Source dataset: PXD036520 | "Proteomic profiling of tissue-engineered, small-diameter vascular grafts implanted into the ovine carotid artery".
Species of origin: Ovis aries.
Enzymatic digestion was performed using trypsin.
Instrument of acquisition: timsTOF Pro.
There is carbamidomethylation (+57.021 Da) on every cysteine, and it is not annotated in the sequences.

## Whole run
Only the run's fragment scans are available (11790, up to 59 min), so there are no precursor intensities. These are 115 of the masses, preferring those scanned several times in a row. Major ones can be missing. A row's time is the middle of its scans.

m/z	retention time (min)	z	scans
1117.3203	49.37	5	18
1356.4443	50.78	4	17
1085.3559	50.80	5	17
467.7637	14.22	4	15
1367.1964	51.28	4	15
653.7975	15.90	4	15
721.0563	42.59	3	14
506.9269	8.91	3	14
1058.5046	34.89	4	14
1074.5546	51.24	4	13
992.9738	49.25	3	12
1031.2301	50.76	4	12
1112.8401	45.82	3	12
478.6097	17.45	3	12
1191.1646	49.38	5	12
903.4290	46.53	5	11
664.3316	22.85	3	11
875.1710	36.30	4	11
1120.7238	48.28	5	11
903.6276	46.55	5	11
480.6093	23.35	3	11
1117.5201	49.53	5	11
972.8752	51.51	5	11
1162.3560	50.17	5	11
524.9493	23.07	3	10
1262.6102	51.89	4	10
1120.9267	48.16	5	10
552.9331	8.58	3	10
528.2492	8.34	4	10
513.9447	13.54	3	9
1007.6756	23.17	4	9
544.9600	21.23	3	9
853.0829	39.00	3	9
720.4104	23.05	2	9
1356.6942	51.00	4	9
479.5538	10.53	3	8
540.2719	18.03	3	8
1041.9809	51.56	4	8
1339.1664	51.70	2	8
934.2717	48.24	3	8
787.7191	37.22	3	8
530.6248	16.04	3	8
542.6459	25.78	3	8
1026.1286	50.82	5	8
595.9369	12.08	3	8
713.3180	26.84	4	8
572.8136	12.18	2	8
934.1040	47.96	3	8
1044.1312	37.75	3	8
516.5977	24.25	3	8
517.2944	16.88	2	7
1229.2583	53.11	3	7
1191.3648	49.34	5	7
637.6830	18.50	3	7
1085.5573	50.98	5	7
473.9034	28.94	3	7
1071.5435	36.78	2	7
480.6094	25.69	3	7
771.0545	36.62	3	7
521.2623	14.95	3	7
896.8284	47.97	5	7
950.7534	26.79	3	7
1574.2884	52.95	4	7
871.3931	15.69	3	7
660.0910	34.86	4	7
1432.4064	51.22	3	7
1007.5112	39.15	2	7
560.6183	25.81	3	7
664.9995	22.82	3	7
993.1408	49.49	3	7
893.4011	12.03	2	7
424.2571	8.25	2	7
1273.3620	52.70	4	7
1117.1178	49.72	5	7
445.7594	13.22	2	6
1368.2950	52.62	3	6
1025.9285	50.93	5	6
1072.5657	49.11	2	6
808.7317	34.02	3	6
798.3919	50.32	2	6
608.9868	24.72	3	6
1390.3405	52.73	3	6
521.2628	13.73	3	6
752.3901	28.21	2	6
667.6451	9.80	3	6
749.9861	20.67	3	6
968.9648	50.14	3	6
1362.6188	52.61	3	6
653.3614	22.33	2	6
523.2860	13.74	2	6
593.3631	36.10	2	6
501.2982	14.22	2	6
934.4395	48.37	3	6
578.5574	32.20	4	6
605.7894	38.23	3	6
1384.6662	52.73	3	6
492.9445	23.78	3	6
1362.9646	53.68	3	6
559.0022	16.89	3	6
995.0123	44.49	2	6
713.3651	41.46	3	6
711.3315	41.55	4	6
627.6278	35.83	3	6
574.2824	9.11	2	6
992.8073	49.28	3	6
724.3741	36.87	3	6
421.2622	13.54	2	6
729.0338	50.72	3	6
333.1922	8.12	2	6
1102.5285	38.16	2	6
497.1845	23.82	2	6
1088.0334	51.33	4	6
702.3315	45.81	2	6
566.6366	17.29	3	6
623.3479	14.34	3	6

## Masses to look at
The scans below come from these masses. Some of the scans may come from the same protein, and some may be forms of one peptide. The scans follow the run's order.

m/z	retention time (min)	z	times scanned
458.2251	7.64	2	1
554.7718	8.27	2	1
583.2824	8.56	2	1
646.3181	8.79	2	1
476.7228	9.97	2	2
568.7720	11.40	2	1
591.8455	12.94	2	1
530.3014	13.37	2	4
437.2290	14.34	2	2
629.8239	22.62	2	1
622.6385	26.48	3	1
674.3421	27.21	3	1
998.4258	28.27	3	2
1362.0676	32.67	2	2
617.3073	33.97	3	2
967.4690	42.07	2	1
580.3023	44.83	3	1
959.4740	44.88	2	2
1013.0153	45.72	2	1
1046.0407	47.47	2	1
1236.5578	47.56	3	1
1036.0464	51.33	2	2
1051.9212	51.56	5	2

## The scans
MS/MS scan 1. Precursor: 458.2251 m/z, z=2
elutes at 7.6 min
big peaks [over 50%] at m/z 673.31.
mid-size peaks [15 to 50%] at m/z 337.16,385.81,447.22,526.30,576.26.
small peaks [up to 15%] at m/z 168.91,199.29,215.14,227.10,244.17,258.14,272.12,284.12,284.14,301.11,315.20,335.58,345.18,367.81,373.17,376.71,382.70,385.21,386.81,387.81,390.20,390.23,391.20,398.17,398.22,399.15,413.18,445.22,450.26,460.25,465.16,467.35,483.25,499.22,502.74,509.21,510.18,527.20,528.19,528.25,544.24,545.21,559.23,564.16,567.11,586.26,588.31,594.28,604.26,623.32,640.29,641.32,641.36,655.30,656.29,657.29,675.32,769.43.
ID: EIPEGNEK [0.99]
Fragment matches:
y3 390.20
y4 447.22
y5 576.26
y6 673.31
y6(2+) 337.16
b6 640.29
y2-18 258.14
y3-17 373.17
y5-17 559.23
y6-18 655.30
y6-17 656.29
a2 215.14
internal PE 227.10
internal EGN 301.11
internal PEGN 398.17

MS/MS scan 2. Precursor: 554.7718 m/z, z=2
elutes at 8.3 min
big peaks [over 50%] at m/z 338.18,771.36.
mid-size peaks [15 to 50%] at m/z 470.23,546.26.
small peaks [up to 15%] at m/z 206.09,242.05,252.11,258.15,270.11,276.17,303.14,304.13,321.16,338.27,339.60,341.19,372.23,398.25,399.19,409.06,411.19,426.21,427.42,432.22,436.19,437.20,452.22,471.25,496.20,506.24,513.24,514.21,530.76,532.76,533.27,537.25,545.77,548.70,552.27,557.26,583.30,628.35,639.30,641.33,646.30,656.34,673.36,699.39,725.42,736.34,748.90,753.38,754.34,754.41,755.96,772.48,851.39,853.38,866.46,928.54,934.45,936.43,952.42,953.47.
ID: RTPDSVDYR [0.99]
Fragment matches:
y2 338.18
y4 552.27
y5 639.30
y6 754.34
y7 851.39
y8 952.42
b2 258.15
b4 470.23
b5 557.26
b6 656.34
b7 771.36
y2-17 321.16
y3-17 436.19
y6-18 736.34
b4-18 452.22
parent-18(2+) 545.77
parent-17(2+) 546.26
internal PDSV 399.19
internal PDSVD 514.21

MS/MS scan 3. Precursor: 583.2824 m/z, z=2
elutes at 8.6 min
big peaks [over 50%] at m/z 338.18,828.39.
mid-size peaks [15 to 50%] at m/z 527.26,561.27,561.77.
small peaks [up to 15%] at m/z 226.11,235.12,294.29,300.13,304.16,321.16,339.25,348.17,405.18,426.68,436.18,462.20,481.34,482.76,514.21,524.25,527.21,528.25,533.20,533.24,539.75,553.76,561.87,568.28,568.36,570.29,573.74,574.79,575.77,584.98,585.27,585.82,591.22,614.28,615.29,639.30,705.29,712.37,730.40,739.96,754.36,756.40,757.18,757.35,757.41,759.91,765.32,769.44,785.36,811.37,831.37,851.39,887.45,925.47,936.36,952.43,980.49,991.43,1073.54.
Relative to scan 2, the neutral mass is about 57.02 Da heavier. Shared peaks include scan 2's y2, y5, y7 and y8. Moved by the same mass: that scan's b4 to 527.26 (b5 here), b5 to 614.28 (b6 here), b7 to 828.39 (b8 here).
ID: GRTPDSVDYR [0.99]
Fragment matches:
y2 338.18
y5 639.30
y7 851.39
y8 952.43
b5 527.26
b6 614.28
b8 828.39
b9 991.43
y2-17 321.16
y3-17 436.18
b8-17 811.37
internal PDSVD 514.21

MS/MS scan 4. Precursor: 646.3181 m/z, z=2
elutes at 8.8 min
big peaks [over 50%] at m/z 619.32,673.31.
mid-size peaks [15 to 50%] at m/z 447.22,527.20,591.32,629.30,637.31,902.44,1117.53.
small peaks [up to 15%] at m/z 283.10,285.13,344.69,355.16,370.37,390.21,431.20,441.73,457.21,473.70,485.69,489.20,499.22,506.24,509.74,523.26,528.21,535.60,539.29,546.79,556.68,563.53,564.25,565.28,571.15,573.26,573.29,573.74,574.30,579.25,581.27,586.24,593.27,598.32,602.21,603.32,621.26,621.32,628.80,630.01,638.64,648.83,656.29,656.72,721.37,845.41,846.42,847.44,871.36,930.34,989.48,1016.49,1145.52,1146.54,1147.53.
Compared with scan 1, the neutral mass is about 376.19 Da heavier. Shared peaks include scan 1's y3, y4 and y6. Moved by the same mass: that scan's b6 to 1016.49 (b9 here).
ID: GYREIPEGNEK [0.99]
Fragment matches:
y3 390.21
y4 447.22
y6 673.31
b4 506.24
b5 619.32
b7 845.41
b8 902.44
b9 1016.49
b10 1145.52
b10(2+) 573.26
y6-17 656.29
b10-18(2+) 564.25
a5 591.32
a10 1117.53
parent-18(2+) 637.31
b7 iso1 846.42

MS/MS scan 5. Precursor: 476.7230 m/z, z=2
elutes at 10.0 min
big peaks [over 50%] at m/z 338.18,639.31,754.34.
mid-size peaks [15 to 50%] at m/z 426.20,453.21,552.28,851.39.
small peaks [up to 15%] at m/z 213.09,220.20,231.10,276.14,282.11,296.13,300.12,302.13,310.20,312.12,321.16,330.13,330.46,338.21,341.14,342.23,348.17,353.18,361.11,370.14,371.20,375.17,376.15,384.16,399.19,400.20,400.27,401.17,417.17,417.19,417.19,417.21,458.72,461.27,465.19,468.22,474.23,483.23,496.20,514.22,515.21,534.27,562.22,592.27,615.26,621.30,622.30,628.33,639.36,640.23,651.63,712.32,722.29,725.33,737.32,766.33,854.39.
Relative to scan 2, the neutral mass is about 156.10 Da lighter. The peaks in common include scan 2's y2, y4, y5, y6 and y7. Shifted by that mass: that scan's b7 to 615.26 (b6 here).
ID: TPDSVDYR [0.99]
Fragment matches:
y2 338.18
y3 453.21
y4 552.28
y5 639.31
y6 754.34
y7 851.39
y7(2+) 426.20
b6 615.26
y2-17 321.16
y4-18 534.27
y5-18 621.30
y7-18(2+) 417.19
b3-18 296.13
internal PDS-18 282.11
internal PDS 300.12
internal PDSV 399.19
internal SVDY 465.19
internal PDSVD 514.22

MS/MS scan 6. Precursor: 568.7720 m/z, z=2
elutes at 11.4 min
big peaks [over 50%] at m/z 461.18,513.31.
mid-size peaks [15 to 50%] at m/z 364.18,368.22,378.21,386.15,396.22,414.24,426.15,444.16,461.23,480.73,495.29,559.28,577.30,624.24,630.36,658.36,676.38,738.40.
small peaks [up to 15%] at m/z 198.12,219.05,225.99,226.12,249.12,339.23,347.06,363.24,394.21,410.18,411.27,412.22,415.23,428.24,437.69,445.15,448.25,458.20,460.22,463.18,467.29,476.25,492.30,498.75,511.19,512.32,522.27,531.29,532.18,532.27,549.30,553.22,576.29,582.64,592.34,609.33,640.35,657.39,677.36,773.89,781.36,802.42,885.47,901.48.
ID: EGKVVYPQCG [0.90]
Fragment matches:
y4 461.18
y5 624.24
b4 414.24
b5 513.31
b6 676.38
b8 901.48
y4-17 444.16
b4-18 396.22
b5-18 495.29
b6-18 658.36
b7-18(2+) 378.21
internal PQ-28 198.12
internal PQ 226.12
internal PQC 386.15

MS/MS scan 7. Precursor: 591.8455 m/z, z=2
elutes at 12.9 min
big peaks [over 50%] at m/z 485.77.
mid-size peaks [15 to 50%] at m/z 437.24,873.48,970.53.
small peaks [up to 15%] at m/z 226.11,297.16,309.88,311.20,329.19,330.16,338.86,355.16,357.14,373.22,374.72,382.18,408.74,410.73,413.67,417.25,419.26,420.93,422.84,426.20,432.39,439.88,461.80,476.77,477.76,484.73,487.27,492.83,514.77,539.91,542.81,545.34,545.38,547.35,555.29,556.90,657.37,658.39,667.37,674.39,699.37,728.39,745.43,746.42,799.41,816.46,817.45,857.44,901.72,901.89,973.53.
ID: VIPGAAEKIER [0.99]
Fragment matches:
y3 417.25
y4 545.34
y5 674.39
y6 745.43
y6(2+) 373.22
y7 816.46
y7(2+) 408.74
y8 873.48
y8(2+) 437.24
y9 970.53
y9(2+) 485.77
y6-17 728.39
b8-18(2+) 374.72
internal PGAA 297.16
internal PGAAE 426.20

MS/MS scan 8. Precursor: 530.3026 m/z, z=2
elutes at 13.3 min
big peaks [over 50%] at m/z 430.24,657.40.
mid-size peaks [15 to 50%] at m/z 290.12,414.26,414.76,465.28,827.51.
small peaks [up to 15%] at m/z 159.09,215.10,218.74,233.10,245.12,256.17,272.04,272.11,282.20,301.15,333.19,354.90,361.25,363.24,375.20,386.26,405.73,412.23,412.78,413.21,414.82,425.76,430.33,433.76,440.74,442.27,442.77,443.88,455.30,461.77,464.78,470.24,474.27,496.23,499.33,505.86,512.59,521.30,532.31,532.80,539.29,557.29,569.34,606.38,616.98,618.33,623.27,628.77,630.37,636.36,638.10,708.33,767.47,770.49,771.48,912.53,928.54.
ID: MTGLKVPASR [0.99]
Fragment matches:
y3 333.19
y4 430.24
y6 657.40
y7 770.49
y8 827.51
y8(2+) 414.26
y9(2+) 464.78
b2 233.10
b3 290.12
b6 630.37
y2-17 245.12
y4-18 412.23
y4-17 413.21
b3-18 272.11
parent-18(2+) 521.30
y8(2+) iso1 414.76

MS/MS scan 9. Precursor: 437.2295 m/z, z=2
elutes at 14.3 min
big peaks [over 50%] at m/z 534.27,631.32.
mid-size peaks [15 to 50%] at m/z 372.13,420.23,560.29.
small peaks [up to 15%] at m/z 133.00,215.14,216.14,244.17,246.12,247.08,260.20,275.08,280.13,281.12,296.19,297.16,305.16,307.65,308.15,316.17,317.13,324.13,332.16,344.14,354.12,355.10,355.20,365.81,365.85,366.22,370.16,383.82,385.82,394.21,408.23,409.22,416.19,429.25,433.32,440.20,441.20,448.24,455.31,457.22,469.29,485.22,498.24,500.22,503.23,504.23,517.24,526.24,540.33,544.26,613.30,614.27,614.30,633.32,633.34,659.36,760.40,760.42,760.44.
ID: ELPNCLK [0.99]
Fragment matches:
y2 260.20
y3 420.23
y4 534.27
y5 631.32
y5(2+) 316.17
y4-17 517.24
y5-17 614.30
y5-17(2+) 307.65
internal NC 275.08
internal PNC 372.13
internal LPNC 485.22

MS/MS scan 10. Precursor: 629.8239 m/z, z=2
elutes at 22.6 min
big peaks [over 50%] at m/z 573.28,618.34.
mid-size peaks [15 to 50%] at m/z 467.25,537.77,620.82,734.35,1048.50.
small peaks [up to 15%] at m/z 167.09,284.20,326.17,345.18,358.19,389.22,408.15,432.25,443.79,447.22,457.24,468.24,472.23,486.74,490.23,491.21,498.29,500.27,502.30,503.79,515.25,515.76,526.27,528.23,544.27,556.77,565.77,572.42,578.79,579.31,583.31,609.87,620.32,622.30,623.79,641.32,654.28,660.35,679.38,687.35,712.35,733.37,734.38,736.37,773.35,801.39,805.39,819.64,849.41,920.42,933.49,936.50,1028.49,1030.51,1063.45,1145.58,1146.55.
ID: LPDSLDWREK [0.99]
Fragment matches:
y3 432.25
y4 618.34
y5 733.37
y7 933.49
y7(2+) 467.25
y8 1048.50
y9 1145.58
y9(2+) 573.28
b3 326.17
b6 641.32
b9(2+) 556.77
y8-18 1030.51
parent-18(2+) 620.82
internal WRE 472.23
internal PDSLD 528.23

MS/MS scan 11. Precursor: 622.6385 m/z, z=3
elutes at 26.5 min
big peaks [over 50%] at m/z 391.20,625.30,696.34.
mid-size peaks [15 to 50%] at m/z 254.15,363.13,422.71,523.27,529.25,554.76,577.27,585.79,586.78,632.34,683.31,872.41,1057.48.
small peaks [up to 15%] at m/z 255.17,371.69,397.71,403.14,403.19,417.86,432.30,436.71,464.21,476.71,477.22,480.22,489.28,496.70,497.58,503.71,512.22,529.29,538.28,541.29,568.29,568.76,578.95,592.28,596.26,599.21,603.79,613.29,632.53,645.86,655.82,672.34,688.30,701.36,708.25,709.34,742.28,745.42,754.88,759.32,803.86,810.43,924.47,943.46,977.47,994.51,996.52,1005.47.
ID: NKNNACGIANLASFPKM[Oxidation] [0.99]
Fragment matches:
y3 391.20
y4 538.28
y5 625.30
y6 696.34
y9 994.51
b7 759.32
b8 872.41
b8(2+) 436.71
b9 943.46
b10 1057.48
b10(2+) 529.25
b11(2+) 585.79
y7-64 745.42
y9-17 977.47
y15-17(2+) 803.86
b7-17 742.28
b11-17(2+) 577.27
b13-18(2+) 655.82

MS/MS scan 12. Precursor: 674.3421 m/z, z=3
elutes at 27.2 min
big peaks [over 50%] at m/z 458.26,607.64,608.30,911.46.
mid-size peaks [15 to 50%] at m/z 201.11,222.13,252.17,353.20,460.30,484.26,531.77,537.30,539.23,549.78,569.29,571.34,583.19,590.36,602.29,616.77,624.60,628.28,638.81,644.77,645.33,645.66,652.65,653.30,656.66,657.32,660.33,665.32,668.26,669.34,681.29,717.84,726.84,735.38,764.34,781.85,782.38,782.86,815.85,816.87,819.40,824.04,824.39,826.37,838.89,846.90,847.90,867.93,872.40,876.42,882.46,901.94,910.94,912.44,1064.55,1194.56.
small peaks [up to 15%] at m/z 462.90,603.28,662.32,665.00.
ID: SLKELQEMDKDDESLIK [0.90]
Fragment matches:
y7 819.40
y9(2+) 531.77
y13(2+) 782.38
y14(2+) 846.90
y15(2+) 910.94
y15(3+) 607.64
y16(3+) 645.33
b4 458.26
b5 571.34
y15-18(2+) 901.94
b14-18(2+) 815.85
b15-18(2+) 872.40
y16(3+) iso1 645.66

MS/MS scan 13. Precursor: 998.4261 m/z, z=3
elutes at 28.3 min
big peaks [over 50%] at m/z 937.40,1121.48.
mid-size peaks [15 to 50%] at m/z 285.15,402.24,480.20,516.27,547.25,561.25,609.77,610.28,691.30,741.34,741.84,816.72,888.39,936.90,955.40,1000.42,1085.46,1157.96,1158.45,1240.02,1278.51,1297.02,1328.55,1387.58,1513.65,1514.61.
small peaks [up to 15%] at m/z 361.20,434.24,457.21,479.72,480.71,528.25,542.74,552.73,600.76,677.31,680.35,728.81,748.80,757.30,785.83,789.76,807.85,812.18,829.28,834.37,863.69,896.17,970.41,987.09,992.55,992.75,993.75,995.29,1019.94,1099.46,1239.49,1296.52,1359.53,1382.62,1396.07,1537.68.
ID: NRGIDSEDAYPYVGQDENCMYNPTGK [0.90]
Fragment matches:
y4 402.24
y5 516.27
y8 970.41
y9(2+) 542.74
y11 1328.55
y13(2+) 757.30
y16(2+) 936.90
b9(2+) 479.72
b10 1121.48
b10(2+) 561.25
b11(2+) 609.77
b12(2+) 691.30
b14 1537.68
b17(2+) 955.40
b20(2+) 1157.96
b21(2+) 1239.49
b22(2+) 1296.52
y13-17(2+) 748.80
b10-17(2+) 552.73
b11-18(2+) 600.76
parent-17(3+) 992.75
b11(2+) iso1 610.28
y16(2+) iso1 937.40

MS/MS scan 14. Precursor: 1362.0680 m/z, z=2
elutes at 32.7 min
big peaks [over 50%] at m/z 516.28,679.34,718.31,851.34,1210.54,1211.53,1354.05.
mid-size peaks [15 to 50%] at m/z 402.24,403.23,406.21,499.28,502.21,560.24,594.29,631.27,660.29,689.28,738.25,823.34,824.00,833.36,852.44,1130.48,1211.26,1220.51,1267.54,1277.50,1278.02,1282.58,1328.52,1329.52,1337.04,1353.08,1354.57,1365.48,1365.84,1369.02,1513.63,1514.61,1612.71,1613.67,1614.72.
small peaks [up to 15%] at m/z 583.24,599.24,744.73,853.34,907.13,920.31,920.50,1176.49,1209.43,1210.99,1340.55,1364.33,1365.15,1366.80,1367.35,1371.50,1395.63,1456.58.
Against scan 13, this peptide measures about 270.14 Da lighter. Recurring here: that scan's y4, y5 and y11. Moved by the same mass: that scan's b10 to 851.34 (b8 here), b14 to 1267.54 (b12 here).
ID: GIDSEDAYPYVGQDENCMYNPTGK [0.90]
Fragment matches:
y4 402.24
y5 516.28
y6 679.34
y11 1328.52
y12 1456.58
y13 1513.63
b5 502.21
b8 851.34
b11 1210.54
b12 1267.54
b13 1395.63
y21-17(2+) 1210.99
b6-18 599.24
parent-18(2+) 1353.08

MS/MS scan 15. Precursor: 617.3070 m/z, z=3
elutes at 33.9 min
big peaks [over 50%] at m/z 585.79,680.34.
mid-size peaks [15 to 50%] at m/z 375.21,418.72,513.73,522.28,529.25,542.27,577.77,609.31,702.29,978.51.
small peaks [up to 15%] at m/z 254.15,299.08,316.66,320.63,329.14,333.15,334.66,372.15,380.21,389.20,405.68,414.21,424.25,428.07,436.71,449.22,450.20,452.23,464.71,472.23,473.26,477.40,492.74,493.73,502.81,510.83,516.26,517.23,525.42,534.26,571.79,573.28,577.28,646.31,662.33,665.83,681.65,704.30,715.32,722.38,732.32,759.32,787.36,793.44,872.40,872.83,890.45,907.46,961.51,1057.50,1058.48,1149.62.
Relative to scan 11, the neutral mass is about 15.99 Da lighter. Shared peaks include scan 11's b7, b8, b8(2+), b10, b10(2+) and b11(2+). Shifted by that mass: that scan's y3 to 375.21, y4 to 522.28, y5 to 609.31, y6 to 680.34, y9 to 978.51.
ID: NKNNACGIANLASFPKM [0.99]
Fragment matches:
y3 375.21
y4 522.28
y5 609.31
y6 680.34
y7 793.44
y8 907.46
y9 978.51
b5 542.27
b6 702.29
b7 759.32
b8 872.40
b8(2+) 436.71
b10 1057.50
b10(2+) 529.25
b11(2+) 585.79
y6-18 662.33
y8-17 890.45
y12-17(2+) 646.31
b11-17(2+) 577.28

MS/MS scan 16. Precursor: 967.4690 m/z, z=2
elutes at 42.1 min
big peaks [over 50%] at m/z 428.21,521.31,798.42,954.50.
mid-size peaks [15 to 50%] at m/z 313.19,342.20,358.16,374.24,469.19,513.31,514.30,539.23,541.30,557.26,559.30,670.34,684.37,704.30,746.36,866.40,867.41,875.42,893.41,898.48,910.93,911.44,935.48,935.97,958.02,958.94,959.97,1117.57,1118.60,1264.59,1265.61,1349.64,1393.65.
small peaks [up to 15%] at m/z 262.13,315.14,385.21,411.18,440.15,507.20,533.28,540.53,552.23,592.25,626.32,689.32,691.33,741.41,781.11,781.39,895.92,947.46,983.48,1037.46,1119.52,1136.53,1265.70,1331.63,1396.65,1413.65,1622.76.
ID: IAQDLEM[Oxidation]YGVNYFNIK [0.99]
Fragment matches:
y3 374.24
y4 521.31
y5 684.37
y6 798.42
y8 954.50
y9 1117.57
y10 1264.59
y11 1393.65
y14(2+) 875.42
y15(2+) 910.93
b3 313.19
b4 428.21
b5 541.30
b6 670.34
b9 1037.46
b10 1136.53
b12 1413.65
y6-17 781.39
y14-18(2+) 866.40
b4-17 411.18
b10-17 1119.52
b12-64 1349.64
parent-17(2+) 958.94
internal DLE 358.16
internal EM[Oxidation]Y 440.15
y15(2+) iso1 911.44

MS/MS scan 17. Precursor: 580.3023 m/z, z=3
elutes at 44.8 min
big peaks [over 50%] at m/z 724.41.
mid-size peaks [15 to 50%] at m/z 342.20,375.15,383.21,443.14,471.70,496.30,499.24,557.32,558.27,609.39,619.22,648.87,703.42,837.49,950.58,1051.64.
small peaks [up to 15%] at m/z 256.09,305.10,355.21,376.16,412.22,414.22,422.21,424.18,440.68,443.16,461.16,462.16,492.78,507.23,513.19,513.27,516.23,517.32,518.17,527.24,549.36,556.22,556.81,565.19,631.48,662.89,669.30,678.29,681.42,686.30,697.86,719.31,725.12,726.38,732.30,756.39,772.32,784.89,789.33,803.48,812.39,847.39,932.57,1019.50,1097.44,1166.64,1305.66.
ID: GLGTDEDTIIDIIAHR [0.99]
Fragment matches:
y3 383.21
y4 496.30
y5 609.39
y6 724.41
y7 837.49
y8 950.58
y9 1051.64
y10 1166.64
y13(2+) 756.39
y14(2+) 784.89
b8 789.33
y8-18 932.57
internal IID 342.20

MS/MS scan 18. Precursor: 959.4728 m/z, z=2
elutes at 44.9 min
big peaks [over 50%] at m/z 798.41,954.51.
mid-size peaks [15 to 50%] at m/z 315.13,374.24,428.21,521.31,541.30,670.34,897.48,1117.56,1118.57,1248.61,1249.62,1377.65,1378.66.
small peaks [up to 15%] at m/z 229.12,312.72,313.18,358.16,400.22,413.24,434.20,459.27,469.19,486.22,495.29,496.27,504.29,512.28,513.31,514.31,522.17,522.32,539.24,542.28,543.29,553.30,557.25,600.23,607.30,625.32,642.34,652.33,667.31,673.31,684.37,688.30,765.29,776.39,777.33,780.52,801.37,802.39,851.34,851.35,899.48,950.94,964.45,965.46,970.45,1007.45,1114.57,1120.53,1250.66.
Relative to scan 16, the neutral mass is about 15.99 Da lighter. Shared peaks include that scan's b5, b6, y3, y4, y5, y6, y8 and y9. Moved by the same mass: that scan's b10 to 1120.53, y10 to 1248.61, y11 to 1377.65.
ID: IAQDLEMYGVNYFNIK [0.99]
Fragment matches:
y3 374.24
y4 521.31
y5 684.37
y6 798.41
y7 897.48
y8 954.51
y9 1117.56
y10 1248.61
y11 1377.65
b3 313.18
b4 428.21
b5 541.30
b6 670.34
b7 801.37
b8 964.45
b10 1120.53
y4-17 504.29
b6-18 652.33
a4 400.22
a6 642.34
parent-17(2+) 950.94
internal AQD 315.13
internal QDLE 486.22
y9 iso1 1118.57

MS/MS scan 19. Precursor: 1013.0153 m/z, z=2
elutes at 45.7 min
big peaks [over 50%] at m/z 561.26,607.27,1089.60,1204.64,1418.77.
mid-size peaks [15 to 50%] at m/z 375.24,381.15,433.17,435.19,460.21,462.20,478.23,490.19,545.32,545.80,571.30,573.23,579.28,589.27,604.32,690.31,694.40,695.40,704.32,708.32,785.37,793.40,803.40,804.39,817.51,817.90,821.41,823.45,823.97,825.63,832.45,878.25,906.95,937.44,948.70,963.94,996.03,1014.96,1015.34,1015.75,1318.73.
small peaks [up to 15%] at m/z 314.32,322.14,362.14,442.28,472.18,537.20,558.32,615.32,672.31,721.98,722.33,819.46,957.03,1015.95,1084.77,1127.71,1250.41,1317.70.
ID: ESYAGVTLDPQGIYGVISR [0.90]
Fragment matches:
y3 375.24
y6 694.40
y10 1089.60
y10(2+) 545.32
y11 1204.64
y12 1317.70
y13 1418.77
y16(2+) 823.45
b6 607.27
b7 708.32
b8 821.41
b3-18 362.14
b4-18 433.17
b5-18 490.19
b6-18 589.27
b7-18 690.31
b8-18 803.40
internal SYA 322.14

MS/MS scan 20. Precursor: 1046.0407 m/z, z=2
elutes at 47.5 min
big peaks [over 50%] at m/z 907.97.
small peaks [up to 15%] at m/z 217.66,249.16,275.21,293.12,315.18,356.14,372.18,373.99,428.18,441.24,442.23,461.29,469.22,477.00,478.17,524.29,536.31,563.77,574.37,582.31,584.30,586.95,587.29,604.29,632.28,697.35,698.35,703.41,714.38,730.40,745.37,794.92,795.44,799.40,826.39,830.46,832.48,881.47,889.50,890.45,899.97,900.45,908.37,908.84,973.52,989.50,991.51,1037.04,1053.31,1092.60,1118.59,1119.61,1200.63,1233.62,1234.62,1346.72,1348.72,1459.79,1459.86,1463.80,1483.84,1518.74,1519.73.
ID: LYPEEILDTQWELWKK [0.99]
Fragment matches:
y2 275.21
y3 461.29
y4 574.37
y5 703.41
y6 889.50
y8 1118.59
y9 1233.62
y10 1346.72
y11 1459.79
y11(2+) 730.40
y12(2+) 794.92
y14(2+) 907.97
y15(2+) 989.50
b5 632.28
b6 745.37
a2 249.16
a5 604.29
parent-18(2+) 1037.04
internal WK 315.18
internal PEE 356.14
internal EEI 372.18
internal PEEI 469.22
internal PEEIL 582.31

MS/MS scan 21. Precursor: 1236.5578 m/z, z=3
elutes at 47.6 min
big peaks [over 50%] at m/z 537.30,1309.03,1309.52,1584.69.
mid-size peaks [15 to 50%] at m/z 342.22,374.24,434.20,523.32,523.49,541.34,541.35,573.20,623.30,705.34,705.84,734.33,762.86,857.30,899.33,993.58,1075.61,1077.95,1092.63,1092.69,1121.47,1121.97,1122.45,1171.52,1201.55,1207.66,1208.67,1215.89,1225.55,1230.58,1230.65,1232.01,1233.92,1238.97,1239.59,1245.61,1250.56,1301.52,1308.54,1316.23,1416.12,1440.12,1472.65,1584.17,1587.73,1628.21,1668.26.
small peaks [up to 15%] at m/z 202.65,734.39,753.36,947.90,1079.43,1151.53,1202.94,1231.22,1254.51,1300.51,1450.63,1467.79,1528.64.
ID: LLNLSPQNLVDCVSENDGCGGGYM[Oxidation]TNAFQYVQK [0.90]
Fragment matches:
y3 374.24
y4 537.30
y10 1245.61
y10(2+) 623.30
y19(2+) 1077.95
y20(2+) 1121.47
y23(2+) 1308.54
y28(2+) 1584.17
b5 541.34
b9 993.58
b10 1092.63
b11 1207.66
y17-17(2+) 947.90
b5-18 523.32
b10-17 1075.61
parent-18(3+) 1230.58
y20(2+) iso1 1121.97
b11 iso1 1208.67
y23(2+) iso1 1309.03
y23(2+) iso2 1309.52

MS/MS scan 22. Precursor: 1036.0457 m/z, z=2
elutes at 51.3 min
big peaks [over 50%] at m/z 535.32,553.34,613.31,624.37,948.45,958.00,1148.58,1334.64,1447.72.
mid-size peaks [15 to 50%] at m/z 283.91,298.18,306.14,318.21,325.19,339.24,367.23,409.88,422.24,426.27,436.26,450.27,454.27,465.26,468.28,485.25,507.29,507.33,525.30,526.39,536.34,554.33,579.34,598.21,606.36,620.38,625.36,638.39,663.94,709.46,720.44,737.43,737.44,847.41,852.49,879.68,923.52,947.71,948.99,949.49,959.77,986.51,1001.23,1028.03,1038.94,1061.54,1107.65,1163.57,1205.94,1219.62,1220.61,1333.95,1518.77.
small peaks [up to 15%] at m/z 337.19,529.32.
ID: VGPISVAIDASLTSFQFYR [0.99]
Fragment matches:
y3 485.25
y4 613.31
y6 847.41
y7 948.45
y8 1061.54
y9 1148.58
y10 1219.62
y11 1334.64
y12 1447.72
y13 1518.77
y17(2+) 958.00
y18(2+) 986.51
b4 367.23
b5 454.27
b6 553.34
b7 624.37
b8 737.44
b9 852.49
b10 923.52
y17-18(2+) 948.99
y17-17(2+) 949.49
b5-18 436.26
b6-18 535.32
b7-18 606.36
a4 339.24
a5 426.27
internal PIS 298.18
internal PISVA 468.28

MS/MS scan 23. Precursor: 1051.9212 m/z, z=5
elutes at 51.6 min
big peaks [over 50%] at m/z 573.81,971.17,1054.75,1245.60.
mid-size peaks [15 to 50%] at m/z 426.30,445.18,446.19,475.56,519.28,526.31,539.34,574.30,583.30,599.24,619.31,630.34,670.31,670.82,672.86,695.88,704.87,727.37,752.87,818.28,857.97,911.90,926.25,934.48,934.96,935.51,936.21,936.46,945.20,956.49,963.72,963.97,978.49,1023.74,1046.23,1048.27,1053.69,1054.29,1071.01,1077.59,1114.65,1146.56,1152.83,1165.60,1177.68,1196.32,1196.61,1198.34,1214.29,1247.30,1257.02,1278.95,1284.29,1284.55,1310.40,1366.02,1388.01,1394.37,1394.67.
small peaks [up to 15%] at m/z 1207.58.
ID: not identified

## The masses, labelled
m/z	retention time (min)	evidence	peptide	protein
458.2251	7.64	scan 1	EIPEGNEK	CTSK
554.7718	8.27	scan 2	RTPDSVDYR	CTSK
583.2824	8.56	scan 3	GRTPDSVDYR	CTSK
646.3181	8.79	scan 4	GYREIPEGNEK	CTSK
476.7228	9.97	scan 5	TPDSVDYR	CTSK
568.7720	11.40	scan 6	EGKVVYPQCG	Uncharacterized protein (A0AC11BUA8)
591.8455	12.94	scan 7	VIPGAAEKIER	SEPTIN2
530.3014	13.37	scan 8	MTGLKVPASR	CTSK
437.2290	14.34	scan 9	ELPNCLK	Protein S100 (A0A836D6Y9)
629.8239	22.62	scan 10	LPDSLDWREK	a variant or close relative of CTSK
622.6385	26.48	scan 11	NKNNACGIANLASFPKM[Oxidation]	CTSK
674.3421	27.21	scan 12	SLKELQEMDKDDESLIK	Rho GDP-dissociation inhibitor 2 (A0A836D5S3)
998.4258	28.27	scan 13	NRGIDSEDAYPYVGQDENCMYNPTGK	CTSK
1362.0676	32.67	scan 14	GIDSEDAYPYVGQDENCMYNPTGK	CTSK
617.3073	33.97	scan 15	NKNNACGIANLASFPKM	CTSK
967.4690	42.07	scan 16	IAQDLEM[Oxidation]YGVNYFNIK	FERM domain-containing protein (A0A836CQ71)
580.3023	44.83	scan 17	GLGTDEDTIIDIIAHR	ANXA6
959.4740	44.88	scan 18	IAQDLEMYGVNYFNIK	FERM domain-containing protein (A0A836CQ71)
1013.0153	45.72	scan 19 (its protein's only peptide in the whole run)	ESYAGVTLDPQGIYGVISR	Complement C5 (A0A836D8J7) (rests on one peptide)
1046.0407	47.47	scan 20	LYPEEILDTQWELWKK	CTSK
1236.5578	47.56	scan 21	LLNLSPQNLVDCVSENDGCGGGYM[Oxidation]TNAFQYVQK	CTSK
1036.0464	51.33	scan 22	VGPISVAIDASLTSFQFYR	CTSK
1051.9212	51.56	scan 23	not assigned	-

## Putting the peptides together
- Scans 1, 2, 3, 4, 5, 8, 10, 11, 13, 14, 15, 20, 21 and 22: 13 peptides of Cathepsin K (CTSK, A0AC11BD06) or of its close relatives.